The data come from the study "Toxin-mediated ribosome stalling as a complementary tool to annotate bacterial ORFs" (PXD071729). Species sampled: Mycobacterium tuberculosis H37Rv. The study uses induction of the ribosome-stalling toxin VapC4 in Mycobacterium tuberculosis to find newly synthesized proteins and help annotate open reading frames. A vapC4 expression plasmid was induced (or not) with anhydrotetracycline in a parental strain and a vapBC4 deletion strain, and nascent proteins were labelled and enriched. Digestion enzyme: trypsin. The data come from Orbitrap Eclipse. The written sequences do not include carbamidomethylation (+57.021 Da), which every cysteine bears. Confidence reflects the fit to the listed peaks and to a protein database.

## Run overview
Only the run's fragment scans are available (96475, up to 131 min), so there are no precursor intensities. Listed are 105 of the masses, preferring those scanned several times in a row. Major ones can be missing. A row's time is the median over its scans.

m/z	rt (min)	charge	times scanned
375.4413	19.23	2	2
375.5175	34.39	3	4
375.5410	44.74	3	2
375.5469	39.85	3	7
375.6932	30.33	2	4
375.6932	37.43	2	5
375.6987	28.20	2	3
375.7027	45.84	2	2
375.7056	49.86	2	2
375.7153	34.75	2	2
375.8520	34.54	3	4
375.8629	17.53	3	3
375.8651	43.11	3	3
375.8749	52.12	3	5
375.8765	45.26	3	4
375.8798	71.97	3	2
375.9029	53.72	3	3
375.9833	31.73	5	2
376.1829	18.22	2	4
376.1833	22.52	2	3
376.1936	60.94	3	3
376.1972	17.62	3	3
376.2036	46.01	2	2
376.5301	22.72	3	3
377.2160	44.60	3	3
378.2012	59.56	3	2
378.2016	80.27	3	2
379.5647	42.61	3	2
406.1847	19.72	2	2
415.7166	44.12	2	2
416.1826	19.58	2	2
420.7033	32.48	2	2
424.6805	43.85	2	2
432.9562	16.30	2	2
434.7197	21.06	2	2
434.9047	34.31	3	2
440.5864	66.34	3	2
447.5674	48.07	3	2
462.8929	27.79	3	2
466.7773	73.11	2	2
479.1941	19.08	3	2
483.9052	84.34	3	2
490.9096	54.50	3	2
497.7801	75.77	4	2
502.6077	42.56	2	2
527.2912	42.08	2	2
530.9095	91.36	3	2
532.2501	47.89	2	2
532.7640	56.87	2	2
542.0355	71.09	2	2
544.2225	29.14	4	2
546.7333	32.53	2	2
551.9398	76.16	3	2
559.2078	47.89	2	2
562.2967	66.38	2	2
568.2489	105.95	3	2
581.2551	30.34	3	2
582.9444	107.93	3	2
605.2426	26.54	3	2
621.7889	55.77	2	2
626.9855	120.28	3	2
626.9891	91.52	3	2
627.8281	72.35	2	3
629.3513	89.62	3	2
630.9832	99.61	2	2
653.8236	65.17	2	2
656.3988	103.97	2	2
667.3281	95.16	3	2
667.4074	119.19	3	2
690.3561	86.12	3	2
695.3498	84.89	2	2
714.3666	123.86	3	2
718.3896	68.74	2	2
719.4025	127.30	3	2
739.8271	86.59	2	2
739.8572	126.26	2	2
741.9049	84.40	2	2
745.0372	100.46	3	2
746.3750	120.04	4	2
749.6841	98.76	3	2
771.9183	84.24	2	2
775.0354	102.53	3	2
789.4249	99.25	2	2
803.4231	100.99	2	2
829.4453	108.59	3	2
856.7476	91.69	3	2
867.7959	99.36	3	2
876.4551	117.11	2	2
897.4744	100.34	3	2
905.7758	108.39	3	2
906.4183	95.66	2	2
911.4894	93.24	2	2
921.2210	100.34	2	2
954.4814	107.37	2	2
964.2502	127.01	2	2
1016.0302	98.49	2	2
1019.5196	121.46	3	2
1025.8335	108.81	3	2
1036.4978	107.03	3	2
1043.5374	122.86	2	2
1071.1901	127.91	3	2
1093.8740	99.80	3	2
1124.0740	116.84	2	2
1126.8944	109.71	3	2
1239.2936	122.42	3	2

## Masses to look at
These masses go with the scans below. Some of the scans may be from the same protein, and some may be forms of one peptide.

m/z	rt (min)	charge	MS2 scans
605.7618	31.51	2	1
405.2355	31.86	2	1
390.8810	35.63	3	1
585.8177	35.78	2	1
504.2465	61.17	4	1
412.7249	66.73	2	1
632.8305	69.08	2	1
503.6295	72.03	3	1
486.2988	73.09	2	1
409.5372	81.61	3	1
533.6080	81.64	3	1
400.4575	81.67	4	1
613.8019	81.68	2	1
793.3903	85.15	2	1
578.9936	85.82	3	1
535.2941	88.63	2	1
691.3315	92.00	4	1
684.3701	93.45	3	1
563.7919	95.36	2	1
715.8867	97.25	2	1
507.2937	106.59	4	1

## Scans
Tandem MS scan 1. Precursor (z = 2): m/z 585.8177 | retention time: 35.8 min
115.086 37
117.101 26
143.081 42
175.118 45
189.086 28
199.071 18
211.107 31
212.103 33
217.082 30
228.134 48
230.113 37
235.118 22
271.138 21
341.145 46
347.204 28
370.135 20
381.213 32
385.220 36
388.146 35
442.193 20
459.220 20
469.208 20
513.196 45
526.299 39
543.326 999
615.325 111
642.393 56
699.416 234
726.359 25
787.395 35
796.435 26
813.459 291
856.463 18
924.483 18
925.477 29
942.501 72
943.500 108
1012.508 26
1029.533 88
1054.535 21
Fragment matches: y(3) +YAK 381.213; y(5) +PH 615.325; y(7) +LQ 856.463; y(8) +S 943.500; b(2) +VQ 228.134; y(6)-NH3 726.359; y(9)-NH3 1054.535; b(2)-NH3 211.107
Interpretation: VQSLQPHYAK
Match confidence: 90%
Could also be: none
From: Cyclopropane mycolic acid synthase 1 (cmaA1, P9WPB7)
Probable co-eluting peptide: AASENGVPVTAR (2+, m/z 586.31): b(2) 143.081; y(1) 175.118; b(3) 230.113; y(3) 347.204; y(5) 543.326; y(6) 642.393; y(7) 699.416; y(8) 813.459; y(9) 942.501; y(10) 1029.533

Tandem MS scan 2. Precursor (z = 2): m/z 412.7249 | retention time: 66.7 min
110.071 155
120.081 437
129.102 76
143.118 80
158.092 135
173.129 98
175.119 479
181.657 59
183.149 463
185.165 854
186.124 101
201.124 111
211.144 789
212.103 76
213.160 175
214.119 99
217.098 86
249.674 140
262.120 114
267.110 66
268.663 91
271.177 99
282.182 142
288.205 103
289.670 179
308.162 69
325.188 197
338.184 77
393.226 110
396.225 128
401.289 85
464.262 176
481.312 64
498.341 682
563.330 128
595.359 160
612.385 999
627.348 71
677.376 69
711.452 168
Fragment matches: y(1) +R 175.119; y(3) +FA 393.226; y(4) +A 464.262; y(5) +V 563.330; y(6) +N 677.376; b(2) +FN 262.120; y(1)-NH3 158.092; imm F 120.081
Interpretation: FNVAFAR
Match confidence: 99%
Could also be: none
From: L-glutamate gamma-semialdehyde dehydrogenase (rocA, O50443)
Probable co-eluting peptide: LVNPILR (2+, m/z 412.77): b(2) 213.160; y(2) 288.205; y(3) 401.289; y(4) 498.341; y(5) 612.385; y(6) 711.452

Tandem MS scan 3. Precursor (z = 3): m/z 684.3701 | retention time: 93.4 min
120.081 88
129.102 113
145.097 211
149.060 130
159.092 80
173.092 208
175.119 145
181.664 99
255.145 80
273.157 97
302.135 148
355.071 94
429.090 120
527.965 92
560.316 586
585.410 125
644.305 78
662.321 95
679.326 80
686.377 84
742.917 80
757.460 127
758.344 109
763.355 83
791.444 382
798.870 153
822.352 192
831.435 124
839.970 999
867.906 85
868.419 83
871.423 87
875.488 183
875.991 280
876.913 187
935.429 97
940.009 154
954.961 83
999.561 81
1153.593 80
Fragment matches: y(1) +R 175.119; y(12) 2+ 686.377; y(13) 2+ +L 742.917; y(14) 2+ +P 791.444; y(15) 2+ +P 839.970; y(16) 2+ +A 875.488; y(17) 2+ +E 940.009; b(2) +TA 173.092; b(3) +E 302.135; a(2) 145.097; y(16) 2+ isotope 875.991
Interpretation: TAEAPPLGELEAIRPYPAR
Match confidence: 90%
Could also be: none
From: Probable cytochrome c oxidase subunit 1 (ctaD, P9WP71)

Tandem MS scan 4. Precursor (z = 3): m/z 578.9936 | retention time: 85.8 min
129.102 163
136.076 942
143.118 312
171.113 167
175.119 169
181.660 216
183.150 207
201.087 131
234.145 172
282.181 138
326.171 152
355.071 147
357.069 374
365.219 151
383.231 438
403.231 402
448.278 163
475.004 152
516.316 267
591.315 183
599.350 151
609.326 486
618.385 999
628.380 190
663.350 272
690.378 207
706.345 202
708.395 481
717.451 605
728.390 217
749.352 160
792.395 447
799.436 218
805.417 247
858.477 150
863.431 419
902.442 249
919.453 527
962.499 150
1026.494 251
Fragment matches: y(2) +SK 234.145; y(4) +TL 448.278; y(6) +GL 618.385; y(7) +V 717.451; b(2) +AV 171.113; b(5) +EKY 591.315; b(6) +D 706.345; b(7) +V 805.417; b(8) +N 919.453; y(1)-H2O 129.102; a(2) 143.118; imm Y 136.076
Interpretation: AVEKYDVNVVGLTLSK
Match confidence: 99%
Could also be: none
From: Cyclopropane mycolic acid synthase 1 (cmaA1, P9WPB7)
Probable co-eluting peptide: PIATPEVYAEM(ox)LGQAK (3+, m/z 578.63): b(3) 282.181; b(4) 383.231; y(4) 403.231; y(5) 516.316; b(6) 609.326; y(6) 663.350; b(7) 708.395; y(7) 792.395; y(8) 863.431; y(9) 1026.494

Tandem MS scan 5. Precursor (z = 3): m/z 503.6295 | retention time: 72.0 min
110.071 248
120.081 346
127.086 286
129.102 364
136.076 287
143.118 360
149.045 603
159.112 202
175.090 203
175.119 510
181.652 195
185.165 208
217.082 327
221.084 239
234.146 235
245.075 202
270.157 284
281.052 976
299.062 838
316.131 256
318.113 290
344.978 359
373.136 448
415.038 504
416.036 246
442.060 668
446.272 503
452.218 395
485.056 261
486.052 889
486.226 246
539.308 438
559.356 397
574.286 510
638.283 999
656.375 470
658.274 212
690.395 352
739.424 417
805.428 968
Fragment matches: y(1) +R 175.119; y(4) +HNI 539.308; y(4) 2+ 270.157; y(6) +SL 739.424; b(6) 656.375; b(2)-NH3 2+ 127.086; imm H 110.071
Interpretation: RLLDTGISLHNIR isolated at M+1
Match confidence: 65%
Could also be: none
From: Uncharacterized HTH-type transcriptional regulator Rv1830 (Rv1830, P9WME5), if the peptide is right

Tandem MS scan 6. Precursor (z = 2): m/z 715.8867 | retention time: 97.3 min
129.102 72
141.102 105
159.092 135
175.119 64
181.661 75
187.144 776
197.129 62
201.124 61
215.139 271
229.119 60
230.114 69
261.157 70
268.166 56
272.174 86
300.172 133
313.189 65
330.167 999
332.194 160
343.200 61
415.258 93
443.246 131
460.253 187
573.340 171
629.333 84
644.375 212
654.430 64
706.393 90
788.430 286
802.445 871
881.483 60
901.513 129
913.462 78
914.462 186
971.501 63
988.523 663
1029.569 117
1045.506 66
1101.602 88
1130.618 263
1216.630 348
Fragment matches: y(2) +NK 261.157; y(3) +A 332.194; y(4) +Q 460.253; y(5) +L 573.340; y(6) +A 644.375; y(8) +SA 802.445; y(9) +W 988.523; y(10) +L 1101.602; y(11) +D 1216.630; b(2) +TL 215.139; b(3) +D 330.167; b(4) +L 443.246; b(5) +W 629.333; y(1)-H2O 129.102; b(2)-H2O 197.129; a(2) 187.144; a(4) 415.258; int(LD-CO) 201.124; int(LD) 229.119; int(SAA) 230.114; int(LW-CO) 272.174; int(LW) 300.172; int(ALQ) 313.189; int(SAAL) 343.200; imm W 159.092
Interpretation: TLDLWSAALQANK
Match confidence: 99%
Could also be: none
From: Cyclopropane mycolic acid synthase 1 (cmaA1, P9WPB7)

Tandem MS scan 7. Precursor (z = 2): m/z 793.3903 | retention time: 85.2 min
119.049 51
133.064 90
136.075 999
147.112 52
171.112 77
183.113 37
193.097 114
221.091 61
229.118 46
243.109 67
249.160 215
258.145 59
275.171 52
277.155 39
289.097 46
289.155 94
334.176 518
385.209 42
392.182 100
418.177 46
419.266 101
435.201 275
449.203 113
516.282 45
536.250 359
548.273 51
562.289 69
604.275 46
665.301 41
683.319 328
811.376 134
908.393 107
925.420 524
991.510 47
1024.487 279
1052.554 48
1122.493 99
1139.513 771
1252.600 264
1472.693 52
Fragment matches: y(1) +K 147.112; y(2) +Q 275.171; y(3) +C 435.201; y(4) +T 536.250; y(5) +F 683.319; y(6) +Q 811.376; y(7) +N 925.420; y(8) +V 1024.487; y(9) +D 1139.513; y(10) +I 1252.600; y(12) +GY 1472.693; b(2) +IG 171.112; b(3) +Y 334.176; b(5) +ID 562.289; y(2)-NH3 258.145; y(3)-NH3 418.177; y(5)-H2O 665.301; y(7)-NH3 908.393; y(9)-NH3 1122.493; int(GY-CO) 193.097; int(GY) 221.091; int(ID) 229.118; int(NQ) 243.109; int(YI-CO) 249.160; int(YI) 277.155; int(CQ) 289.097; int(YID) 392.182; int(GYID) 449.203; imm Y 136.075
Interpretation: IGYIDVNQFTCQK
Match confidence: 99%
Could also be: none
From: Cyclopropane mycolic acid synthase 1 (cmaA1, P9WPB7)

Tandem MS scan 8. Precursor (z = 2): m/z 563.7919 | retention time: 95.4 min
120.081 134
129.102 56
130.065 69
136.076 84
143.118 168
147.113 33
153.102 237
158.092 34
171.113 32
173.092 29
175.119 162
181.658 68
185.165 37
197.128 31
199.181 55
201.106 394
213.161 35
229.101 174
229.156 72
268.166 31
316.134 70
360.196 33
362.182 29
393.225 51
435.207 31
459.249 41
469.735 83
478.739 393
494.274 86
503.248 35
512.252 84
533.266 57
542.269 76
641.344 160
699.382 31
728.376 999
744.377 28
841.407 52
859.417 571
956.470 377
Fragment matches: y(1) +R 175.119; y(3) +FA 393.225; y(4) +T 494.274; y(5) +F 641.344; y(6) +S 728.376; y(7) +M 859.417; y(8) +P 956.470; y(8) 2+ 478.739; b(2) +GL 171.113; b(3) +P 268.166; y(1)-NH3 158.092; y(7)-H2O 841.407; y(8)-H2O 2+ 469.735; b(2)-H2O 153.102; a(2) 143.118; int(PM-CO) 201.106; int(PM) 229.101; int(PMS) 316.134; imm F 120.081
Interpretation: GLPMSFTFAR
Match confidence: 99%
Could also be: none
From: Cyclopropane mycolic acid synthase 1 (cmaA1, P9WPB7)

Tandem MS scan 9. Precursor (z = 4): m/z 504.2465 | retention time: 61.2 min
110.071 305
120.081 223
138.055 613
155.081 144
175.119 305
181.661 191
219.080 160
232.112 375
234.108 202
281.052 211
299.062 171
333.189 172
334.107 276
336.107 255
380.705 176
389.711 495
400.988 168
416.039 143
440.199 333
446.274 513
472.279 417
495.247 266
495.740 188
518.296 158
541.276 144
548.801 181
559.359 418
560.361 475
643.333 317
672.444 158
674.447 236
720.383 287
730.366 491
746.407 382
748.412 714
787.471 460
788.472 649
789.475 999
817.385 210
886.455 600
Fragment matches: y(1) +R 175.119; b(5) 541.276; b(7) +FE 817.385; y(6)-CH4SO 720.383; imm H 110.071; imm F 120.081
Interpretation: SERPAFELHYPHM(ox)VER
Match confidence: 60%
Could also be: none
From: Probable cytochrome c oxidase subunit 1 (ctaD, P9WP71), if the peptide is right
Probable co-eluting peptide: AM(ox)DLILTGR (2+, m/z 503.27): b(2) 219.080; y(3) 333.189; b(3) 334.107; y(4) 446.274; y(5) 559.359; y(6) 672.444; y(7) 787.471

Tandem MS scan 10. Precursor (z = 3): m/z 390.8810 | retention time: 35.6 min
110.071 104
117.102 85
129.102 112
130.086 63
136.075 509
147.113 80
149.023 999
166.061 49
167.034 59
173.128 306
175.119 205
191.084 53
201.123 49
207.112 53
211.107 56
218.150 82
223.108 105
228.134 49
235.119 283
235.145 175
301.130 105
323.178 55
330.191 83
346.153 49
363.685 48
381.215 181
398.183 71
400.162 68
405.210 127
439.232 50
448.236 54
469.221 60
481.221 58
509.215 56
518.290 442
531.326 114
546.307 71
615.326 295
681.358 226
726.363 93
The same neutral mass as scan 1, at another charge and at about the same time. Recurring here: that scan's b(2), y(3) and y(5).
Fragment matches: y(1) +K 147.113; y(2) +A 218.150; y(3) +Y 381.215; y(5) +PH 615.326; b(2) +VQ 228.134; y(1)-H2O 129.102; y(1)-NH3 130.086; y(2)-NH3 201.123; y(6)-NH3 726.363; y(6)-NH3 2+ 363.685; b(2)-NH3 211.107; int(PHY) 398.183; int(PHYA) 469.221; imm H 110.071; imm Y 136.075
Interpretation: VQSLQPHYAK
Match confidence: 99%
Could also be: none
From: Cyclopropane mycolic acid synthase 1 (cmaA1, P9WPB7)

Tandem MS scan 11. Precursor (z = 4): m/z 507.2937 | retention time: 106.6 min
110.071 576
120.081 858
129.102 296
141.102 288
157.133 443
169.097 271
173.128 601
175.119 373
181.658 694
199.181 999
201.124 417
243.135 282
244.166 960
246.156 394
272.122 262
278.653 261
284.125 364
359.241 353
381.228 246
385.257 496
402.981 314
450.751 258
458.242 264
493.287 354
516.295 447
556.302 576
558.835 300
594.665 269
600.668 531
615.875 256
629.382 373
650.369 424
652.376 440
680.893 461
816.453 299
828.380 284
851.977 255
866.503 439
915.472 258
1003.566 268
Fragment matches: y(2) +PK 244.166; y(3) +H 381.228; y(6) +TGL 652.376; y(8) +TI 866.503; y(9) +H 1003.566; y(10) 2+ +L 558.835; y(12) 2+ +ML 680.893; y(15) 2+ +DGV 816.453; y(16) 2+ +A 851.977; y(17) 3+ +P 600.668; y(17) 4+ 450.751; y(1)-H2O 129.102; y(9)-H2O 2+ 493.287; a(2) 199.181; int(DGV) 272.122; int(PAD) 284.125; imm H 110.071
Interpretation: LLPADGVMLLHTITGLHPK
Match confidence: 99%
Could also be: none
From: Cyclopropane mycolic acid synthase 1 (cmaA1, P9WPB7)

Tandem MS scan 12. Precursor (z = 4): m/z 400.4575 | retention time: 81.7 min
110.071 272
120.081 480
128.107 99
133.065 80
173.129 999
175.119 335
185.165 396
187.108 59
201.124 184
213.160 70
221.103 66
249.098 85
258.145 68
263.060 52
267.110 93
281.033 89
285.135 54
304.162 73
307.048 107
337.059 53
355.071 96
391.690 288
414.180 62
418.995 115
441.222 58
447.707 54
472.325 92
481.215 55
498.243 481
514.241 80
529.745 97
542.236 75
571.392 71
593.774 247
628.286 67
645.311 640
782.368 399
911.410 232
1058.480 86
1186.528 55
Fragment matches: y(1) +R 175.119; y(2) +E 304.162; y(3) +H 441.222; y(4) +G 498.243; y(5) +F 645.311; y(6) +H 782.368; y(6) 2+ 391.690; y(7) +E 911.410; y(8) +F 1058.480; y(8) 2+ 529.745; y(10) 2+ +GA 593.774; b(2) +IV 213.160; y(4)-NH3 481.215; y(5)-NH3 628.286; a(2) 185.165; int(SI-CO) 173.129; int(VS) 187.108; int(SI) 201.124; int(EH-H2O) 249.098; int(SIG) 258.145; int(EH) 267.110; int(HF) 285.135; int(FEH) 414.180; imm H 110.071; imm F 120.081
Interpretation: IVSIGAFEHFGHER
Match confidence: 99%
Could also be: none
From: Cyclopropane mycolic acid synthase 1 (cmaA1, P9WPB7)

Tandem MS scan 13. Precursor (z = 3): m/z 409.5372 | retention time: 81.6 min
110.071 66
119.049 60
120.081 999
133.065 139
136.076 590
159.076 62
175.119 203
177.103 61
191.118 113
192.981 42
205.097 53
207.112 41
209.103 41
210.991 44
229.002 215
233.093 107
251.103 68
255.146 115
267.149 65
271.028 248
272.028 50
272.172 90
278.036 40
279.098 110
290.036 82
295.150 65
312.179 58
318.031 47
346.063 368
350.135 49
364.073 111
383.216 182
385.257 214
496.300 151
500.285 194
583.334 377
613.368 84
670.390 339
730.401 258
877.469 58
Fragment matches: y(1) +R 175.119; y(2) +H 312.179; y(3) +A 383.216; y(4) +L 496.300; y(5) +S 583.334; y(6) +F 730.401; y(7) +F 877.469; b(2) +YD 279.098; b(3) +A 350.135; y(2)-NH3 295.150; a(2) 251.103; int(AH) 209.103; imm H 110.071; imm F 120.081; imm Y 136.076
Interpretation: YDAFFSLAHR
Match confidence: 99%
Could also be: none
From: Cyclopropane mycolic acid synthase 1 (cmaA1, P9WPB7)
Probable co-eluting peptide: FGLDLPR (2+, m/z 409.23): b(2) 205.097; y(2) 272.172; y(3) 385.257; y(4) 500.285; y(5) 613.368; y(6) 670.390

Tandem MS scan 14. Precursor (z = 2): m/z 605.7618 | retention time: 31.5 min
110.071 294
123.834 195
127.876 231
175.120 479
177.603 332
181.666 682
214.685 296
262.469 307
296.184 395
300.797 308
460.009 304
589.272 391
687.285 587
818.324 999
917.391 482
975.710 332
Fragment matches: b(6) 687.285; b(7) +M 818.324; b(8) +V 917.391; imm H 110.071
Interpretation: HHDEPAMVTSS
Match confidence: 90%
Could also be: none
From: Probable cytochrome c oxidase subunit 1 (ctaD, P9WP71)

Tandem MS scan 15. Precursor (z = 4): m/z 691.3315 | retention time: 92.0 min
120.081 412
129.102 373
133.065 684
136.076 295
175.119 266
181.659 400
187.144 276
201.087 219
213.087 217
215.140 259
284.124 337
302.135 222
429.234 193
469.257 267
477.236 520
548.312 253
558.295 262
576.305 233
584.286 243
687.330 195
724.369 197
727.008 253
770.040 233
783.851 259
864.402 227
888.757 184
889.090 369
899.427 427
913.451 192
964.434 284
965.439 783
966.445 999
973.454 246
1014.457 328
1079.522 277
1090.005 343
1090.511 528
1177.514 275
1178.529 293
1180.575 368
Fragment matches: y(1) +R 175.119; y(3) +FF 469.257; y(4) +D 584.286; y(7) +LSD 899.427; y(8) +D 1014.457; y(9) +Y 1177.514; y(18) 2+ 1090.005; y(18) 3+ 727.008; y(22) 3+ 888.757; b(2) +PD 213.087; b(13) 2+ 724.369; y(16)-NH3 2+ 964.434; imm F 120.081; imm Y 136.076; y(22) 3+ isotope 889.090; y(18) 2+ isotope 1090.511
Interpretation: PDELKPHFANVQAHYDLSDDFFR isolated at M+1
Match confidence: 90%
Could also be: none
From: Cyclopropane mycolic acid synthase 1 (cmaA1, P9WPB7)

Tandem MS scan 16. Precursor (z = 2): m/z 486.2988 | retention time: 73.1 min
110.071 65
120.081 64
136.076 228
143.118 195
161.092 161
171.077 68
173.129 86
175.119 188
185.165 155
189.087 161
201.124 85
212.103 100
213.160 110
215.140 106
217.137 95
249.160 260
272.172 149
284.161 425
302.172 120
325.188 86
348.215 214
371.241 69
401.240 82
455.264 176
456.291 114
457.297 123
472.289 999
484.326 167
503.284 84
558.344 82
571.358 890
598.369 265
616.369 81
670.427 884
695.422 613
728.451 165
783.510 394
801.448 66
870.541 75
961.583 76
Fragment matches: y(1) +R 175.119; y(4) +PSI 472.289; y(5) +V 571.358; y(6) +V 670.427; y(7) +L 783.510; y(8) +S 870.541; b(2) +TS 189.087; b(3) +L 302.172; b(4) +V 401.240; y(4)-NH3 455.264; b(2)-H2O 171.077; b(3)-H2O 284.161; a(2) 161.092; int(SL-CO) 173.129; int(LV-CO) 185.165; int(SL) 201.124; int(LV) 213.160
Interpretation: TSLVVPSIR
Match confidence: 99%
Could also be: none
From: Uncharacterized HTH-type transcriptional regulator Rv1830 (Rv1830, P9WME5)
Probable co-eluting peptide: YIPNLVPR (2+, m/z 486.29): y(2) 272.172; y(3) 371.241; y(4) 484.326; y(5) 598.369; y(6) 695.422

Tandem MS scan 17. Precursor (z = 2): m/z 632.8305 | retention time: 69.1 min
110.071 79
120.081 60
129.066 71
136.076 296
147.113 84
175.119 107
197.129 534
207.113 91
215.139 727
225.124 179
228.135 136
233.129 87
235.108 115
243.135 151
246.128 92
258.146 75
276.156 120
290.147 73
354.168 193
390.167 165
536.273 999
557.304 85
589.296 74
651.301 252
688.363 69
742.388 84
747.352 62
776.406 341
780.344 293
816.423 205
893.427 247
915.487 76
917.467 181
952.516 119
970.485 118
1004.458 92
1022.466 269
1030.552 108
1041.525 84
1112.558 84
Fragment matches: y(1) +R 175.119; y(2) +D 290.147; y(5) +IAD 589.296; y(6) +V 688.363; y(8) +GA 816.423; y(9) +T 917.467; y(10) +L 1030.552; b(2) +YA 235.108; a(2) 207.113; imm Y 136.076
Interpretation: YALTGAVIADDR
Match confidence: 99%
Could also be: none
From: L-glutamate gamma-semialdehyde dehydrogenase (rocA, O50443)
Probable co-eluting peptide: EIELEDPYEK (2+, m/z 632.80): y(1) 147.113; b(2) 243.135; y(2) 276.156; y(4) 536.273; y(5) 651.301; y(6) 780.344; y(7) 893.427; y(8) 1022.466

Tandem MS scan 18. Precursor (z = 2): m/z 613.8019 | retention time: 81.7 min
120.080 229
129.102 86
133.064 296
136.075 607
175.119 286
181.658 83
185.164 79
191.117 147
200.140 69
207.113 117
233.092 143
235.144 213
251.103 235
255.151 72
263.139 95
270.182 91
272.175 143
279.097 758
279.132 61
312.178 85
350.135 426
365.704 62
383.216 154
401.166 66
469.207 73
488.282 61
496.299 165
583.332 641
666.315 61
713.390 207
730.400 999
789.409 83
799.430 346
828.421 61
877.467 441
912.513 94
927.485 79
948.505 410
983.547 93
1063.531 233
Same neutral mass as scan 13, in a different charge state and at about the same time. Recurring here: scan 13's b(3), y(1), y(2), y(3), y(4), y(5), y(6) and y(7).
Fragment matches: y(1) +R 175.119; y(2) +H 312.178; y(3) +A 383.216; y(4) +L 496.299; y(5) +S 583.332; y(6) +F 730.400; y(6) 2+ 365.704; y(7) +F 877.467; y(8) +A 948.505; y(9) +D 1063.531; b(2) +YD 279.097; b(3) +A 350.135; a(2) 251.103; imm F 120.080; imm Y 136.075
Interpretation: YDAFFSLAHR
Match confidence: 99%
Could also be: none
From: Cyclopropane mycolic acid synthase 1 (cmaA1, P9WPB7)

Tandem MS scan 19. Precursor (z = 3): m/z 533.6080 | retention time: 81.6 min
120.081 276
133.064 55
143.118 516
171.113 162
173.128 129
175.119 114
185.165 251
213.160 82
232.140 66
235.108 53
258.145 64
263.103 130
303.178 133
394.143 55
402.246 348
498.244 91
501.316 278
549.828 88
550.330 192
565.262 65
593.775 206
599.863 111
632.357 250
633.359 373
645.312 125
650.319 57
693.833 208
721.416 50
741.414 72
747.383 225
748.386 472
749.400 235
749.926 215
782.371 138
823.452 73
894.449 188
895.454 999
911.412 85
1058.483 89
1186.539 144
Same neutral mass as scan 12, at another charge and at about the same time. Recurring here: that scan's b(2), y(1), y(4), y(5), y(6), y(7), y(8) and y(10) 2+.
Fragment matches: y(1) +R 175.119; y(4) +GHE 498.244; y(5) +F 645.312; y(6) +H 782.371; y(7) +E 911.412; y(8) +F 1058.483; y(9) 2+ +A 565.262; y(10) +G 1186.539; y(10) 2+ 593.775; y(11) 2+ +I 650.319; y(12) 2+ +S 693.833; b(2) +IV 213.160; a(2) 185.165; int(SIG) 258.145; imm F 120.081
Interpretation: IVSIGAFEHFGHER
Match confidence: 99%
Could also be: none
From: Cyclopropane mycolic acid synthase 1 (cmaA1, P9WPB7)
Probable co-eluting peptide: AVFDMVVAGR (2+, m/z 532.78): b(2) 171.113; y(2) 232.140; y(3) 303.178; y(4) 402.246; y(5) 501.316; y(6) 632.357; y(7) 747.383; y(8) 894.449

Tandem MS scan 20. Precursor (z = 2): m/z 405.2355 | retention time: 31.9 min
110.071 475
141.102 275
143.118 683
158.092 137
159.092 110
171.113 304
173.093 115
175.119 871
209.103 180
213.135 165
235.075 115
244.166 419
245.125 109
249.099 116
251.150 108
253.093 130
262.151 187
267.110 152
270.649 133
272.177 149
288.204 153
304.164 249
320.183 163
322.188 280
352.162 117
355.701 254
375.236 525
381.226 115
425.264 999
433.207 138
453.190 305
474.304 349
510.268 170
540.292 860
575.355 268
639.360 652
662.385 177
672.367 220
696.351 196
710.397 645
Fragment matches: y(1) +R 175.119; y(2) +L 288.204; y(3) +H 425.264; y(4) +D 540.292; y(4) 2+ 270.649; y(5) +V 639.360; y(5) 2+ 320.183; y(6) +A 710.397; y(6) 2+ 355.701; b(2) +VA 171.113; y(1)-NH3 158.092; a(2) 143.118; int(HL) 251.150; int(DH) 253.093; int(VDH) 352.162; imm H 110.071
Interpretation: VAVDHLR
Match confidence: 99%
Could also be: none
From: Uncharacterized HTH-type transcriptional regulator Rv1830 (Rv1830, P9WME5)
Probable co-eluting peptide: M(ox)STVLSR (2+, m/z 405.21): b(2) 235.075; y(2) 262.151; y(3) 375.236; y(4) 474.304; y(5) 575.355; y(6) 662.385

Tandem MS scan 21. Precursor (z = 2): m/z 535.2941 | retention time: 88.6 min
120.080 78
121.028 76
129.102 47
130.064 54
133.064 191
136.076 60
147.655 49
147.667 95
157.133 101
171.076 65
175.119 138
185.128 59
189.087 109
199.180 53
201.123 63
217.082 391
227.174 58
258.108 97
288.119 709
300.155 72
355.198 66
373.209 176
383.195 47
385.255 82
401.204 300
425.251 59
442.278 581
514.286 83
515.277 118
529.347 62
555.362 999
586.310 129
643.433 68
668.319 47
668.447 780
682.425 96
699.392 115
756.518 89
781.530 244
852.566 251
Fragment matches: y(1) +R 175.119; y(4) +GPW 515.277; y(5) +A 586.310; y(6) +L 699.392; b(3) +AAD 258.108
Interpretation: AADLLAGPWR
Match confidence: 90%
Could also be: none
From: L-glutamate gamma-semialdehyde dehydrogenase (rocA, O50443)
Probable co-eluting peptide: TDALIIGPLR (2+, m/z 534.83): b(2) 217.082; b(3) 288.119; y(3) 385.255; b(4) 401.204; y(4) 442.278; b(5) 514.286; y(5) 555.362; y(6) 668.447; y(7) 781.530; y(8) 852.566

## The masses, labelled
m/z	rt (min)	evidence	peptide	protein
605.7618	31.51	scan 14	HHDEPAMVTSS	ctaD
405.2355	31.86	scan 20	VAVDHLR	Rv1830
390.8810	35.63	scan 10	VQSLQPHYAK	cmaA1
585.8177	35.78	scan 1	VQSLQPHYAK	cmaA1
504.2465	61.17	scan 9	SERPAFELHYPHM(ox)VER (uncertain)	ctaD, if the peptide is right
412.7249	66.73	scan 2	FNVAFAR	rocA
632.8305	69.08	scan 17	YALTGAVIADDR	rocA
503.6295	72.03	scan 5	RLLDTGISLHNIR isolated at M+1 (uncertain)	Rv1830, if the peptide is right
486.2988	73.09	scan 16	TSLVVPSIR	Rv1830
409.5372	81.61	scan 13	YDAFFSLAHR	cmaA1
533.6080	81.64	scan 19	IVSIGAFEHFGHER	cmaA1
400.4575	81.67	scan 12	IVSIGAFEHFGHER	cmaA1
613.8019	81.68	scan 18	YDAFFSLAHR	cmaA1
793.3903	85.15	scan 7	IGYIDVNQFTCQK	cmaA1
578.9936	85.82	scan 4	AVEKYDVNVVGLTLSK	cmaA1
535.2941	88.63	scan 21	AADLLAGPWR	rocA
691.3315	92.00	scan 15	PDELKPHFANVQAHYDLSDDFFR isolated at M+1	cmaA1
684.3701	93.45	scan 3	TAEAPPLGELEAIRPYPAR	ctaD
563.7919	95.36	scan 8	GLPMSFTFAR	cmaA1
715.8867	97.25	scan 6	TLDLWSAALQANK	cmaA1
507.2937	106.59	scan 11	LLPADGVMLLHTITGLHPK	cmaA1

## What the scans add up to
- Scans 1, 4, 6, 7, 8, 10, 11, 12, 13, 15, 18 and 19: 9 peptides of Cyclopropane mycolic acid synthase 1 (cmaA1, P9WPB7). These scans cover residues 2-24, 82-97, 133-175, 181-190, 225-247 and 275-287 of its 287 residues.
- Scans 2, 17 and 21: 3 peptides of L-glutamate gamma-semialdehyde dehydrogenase (rocA, O50443). These scans cover residues 110-119, 151-157 and 454-465 of its 543 residues.
- Scans 3 and 14: 2 peptides of Probable cytochrome c oxidase subunit 1 (ctaD, P9WP71). These scans cover residues 2-20 and 563-573 of its 573 residues. Scan 9 may belong here too.
- Scans 16 and 20: 2 peptides of Uncharacterized HTH-type transcriptional regulator Rv1830 (Rv1830, P9WME5). These scans cover residues 87-95 and 132-138 of its 225 residues. Scan 5 may belong here too.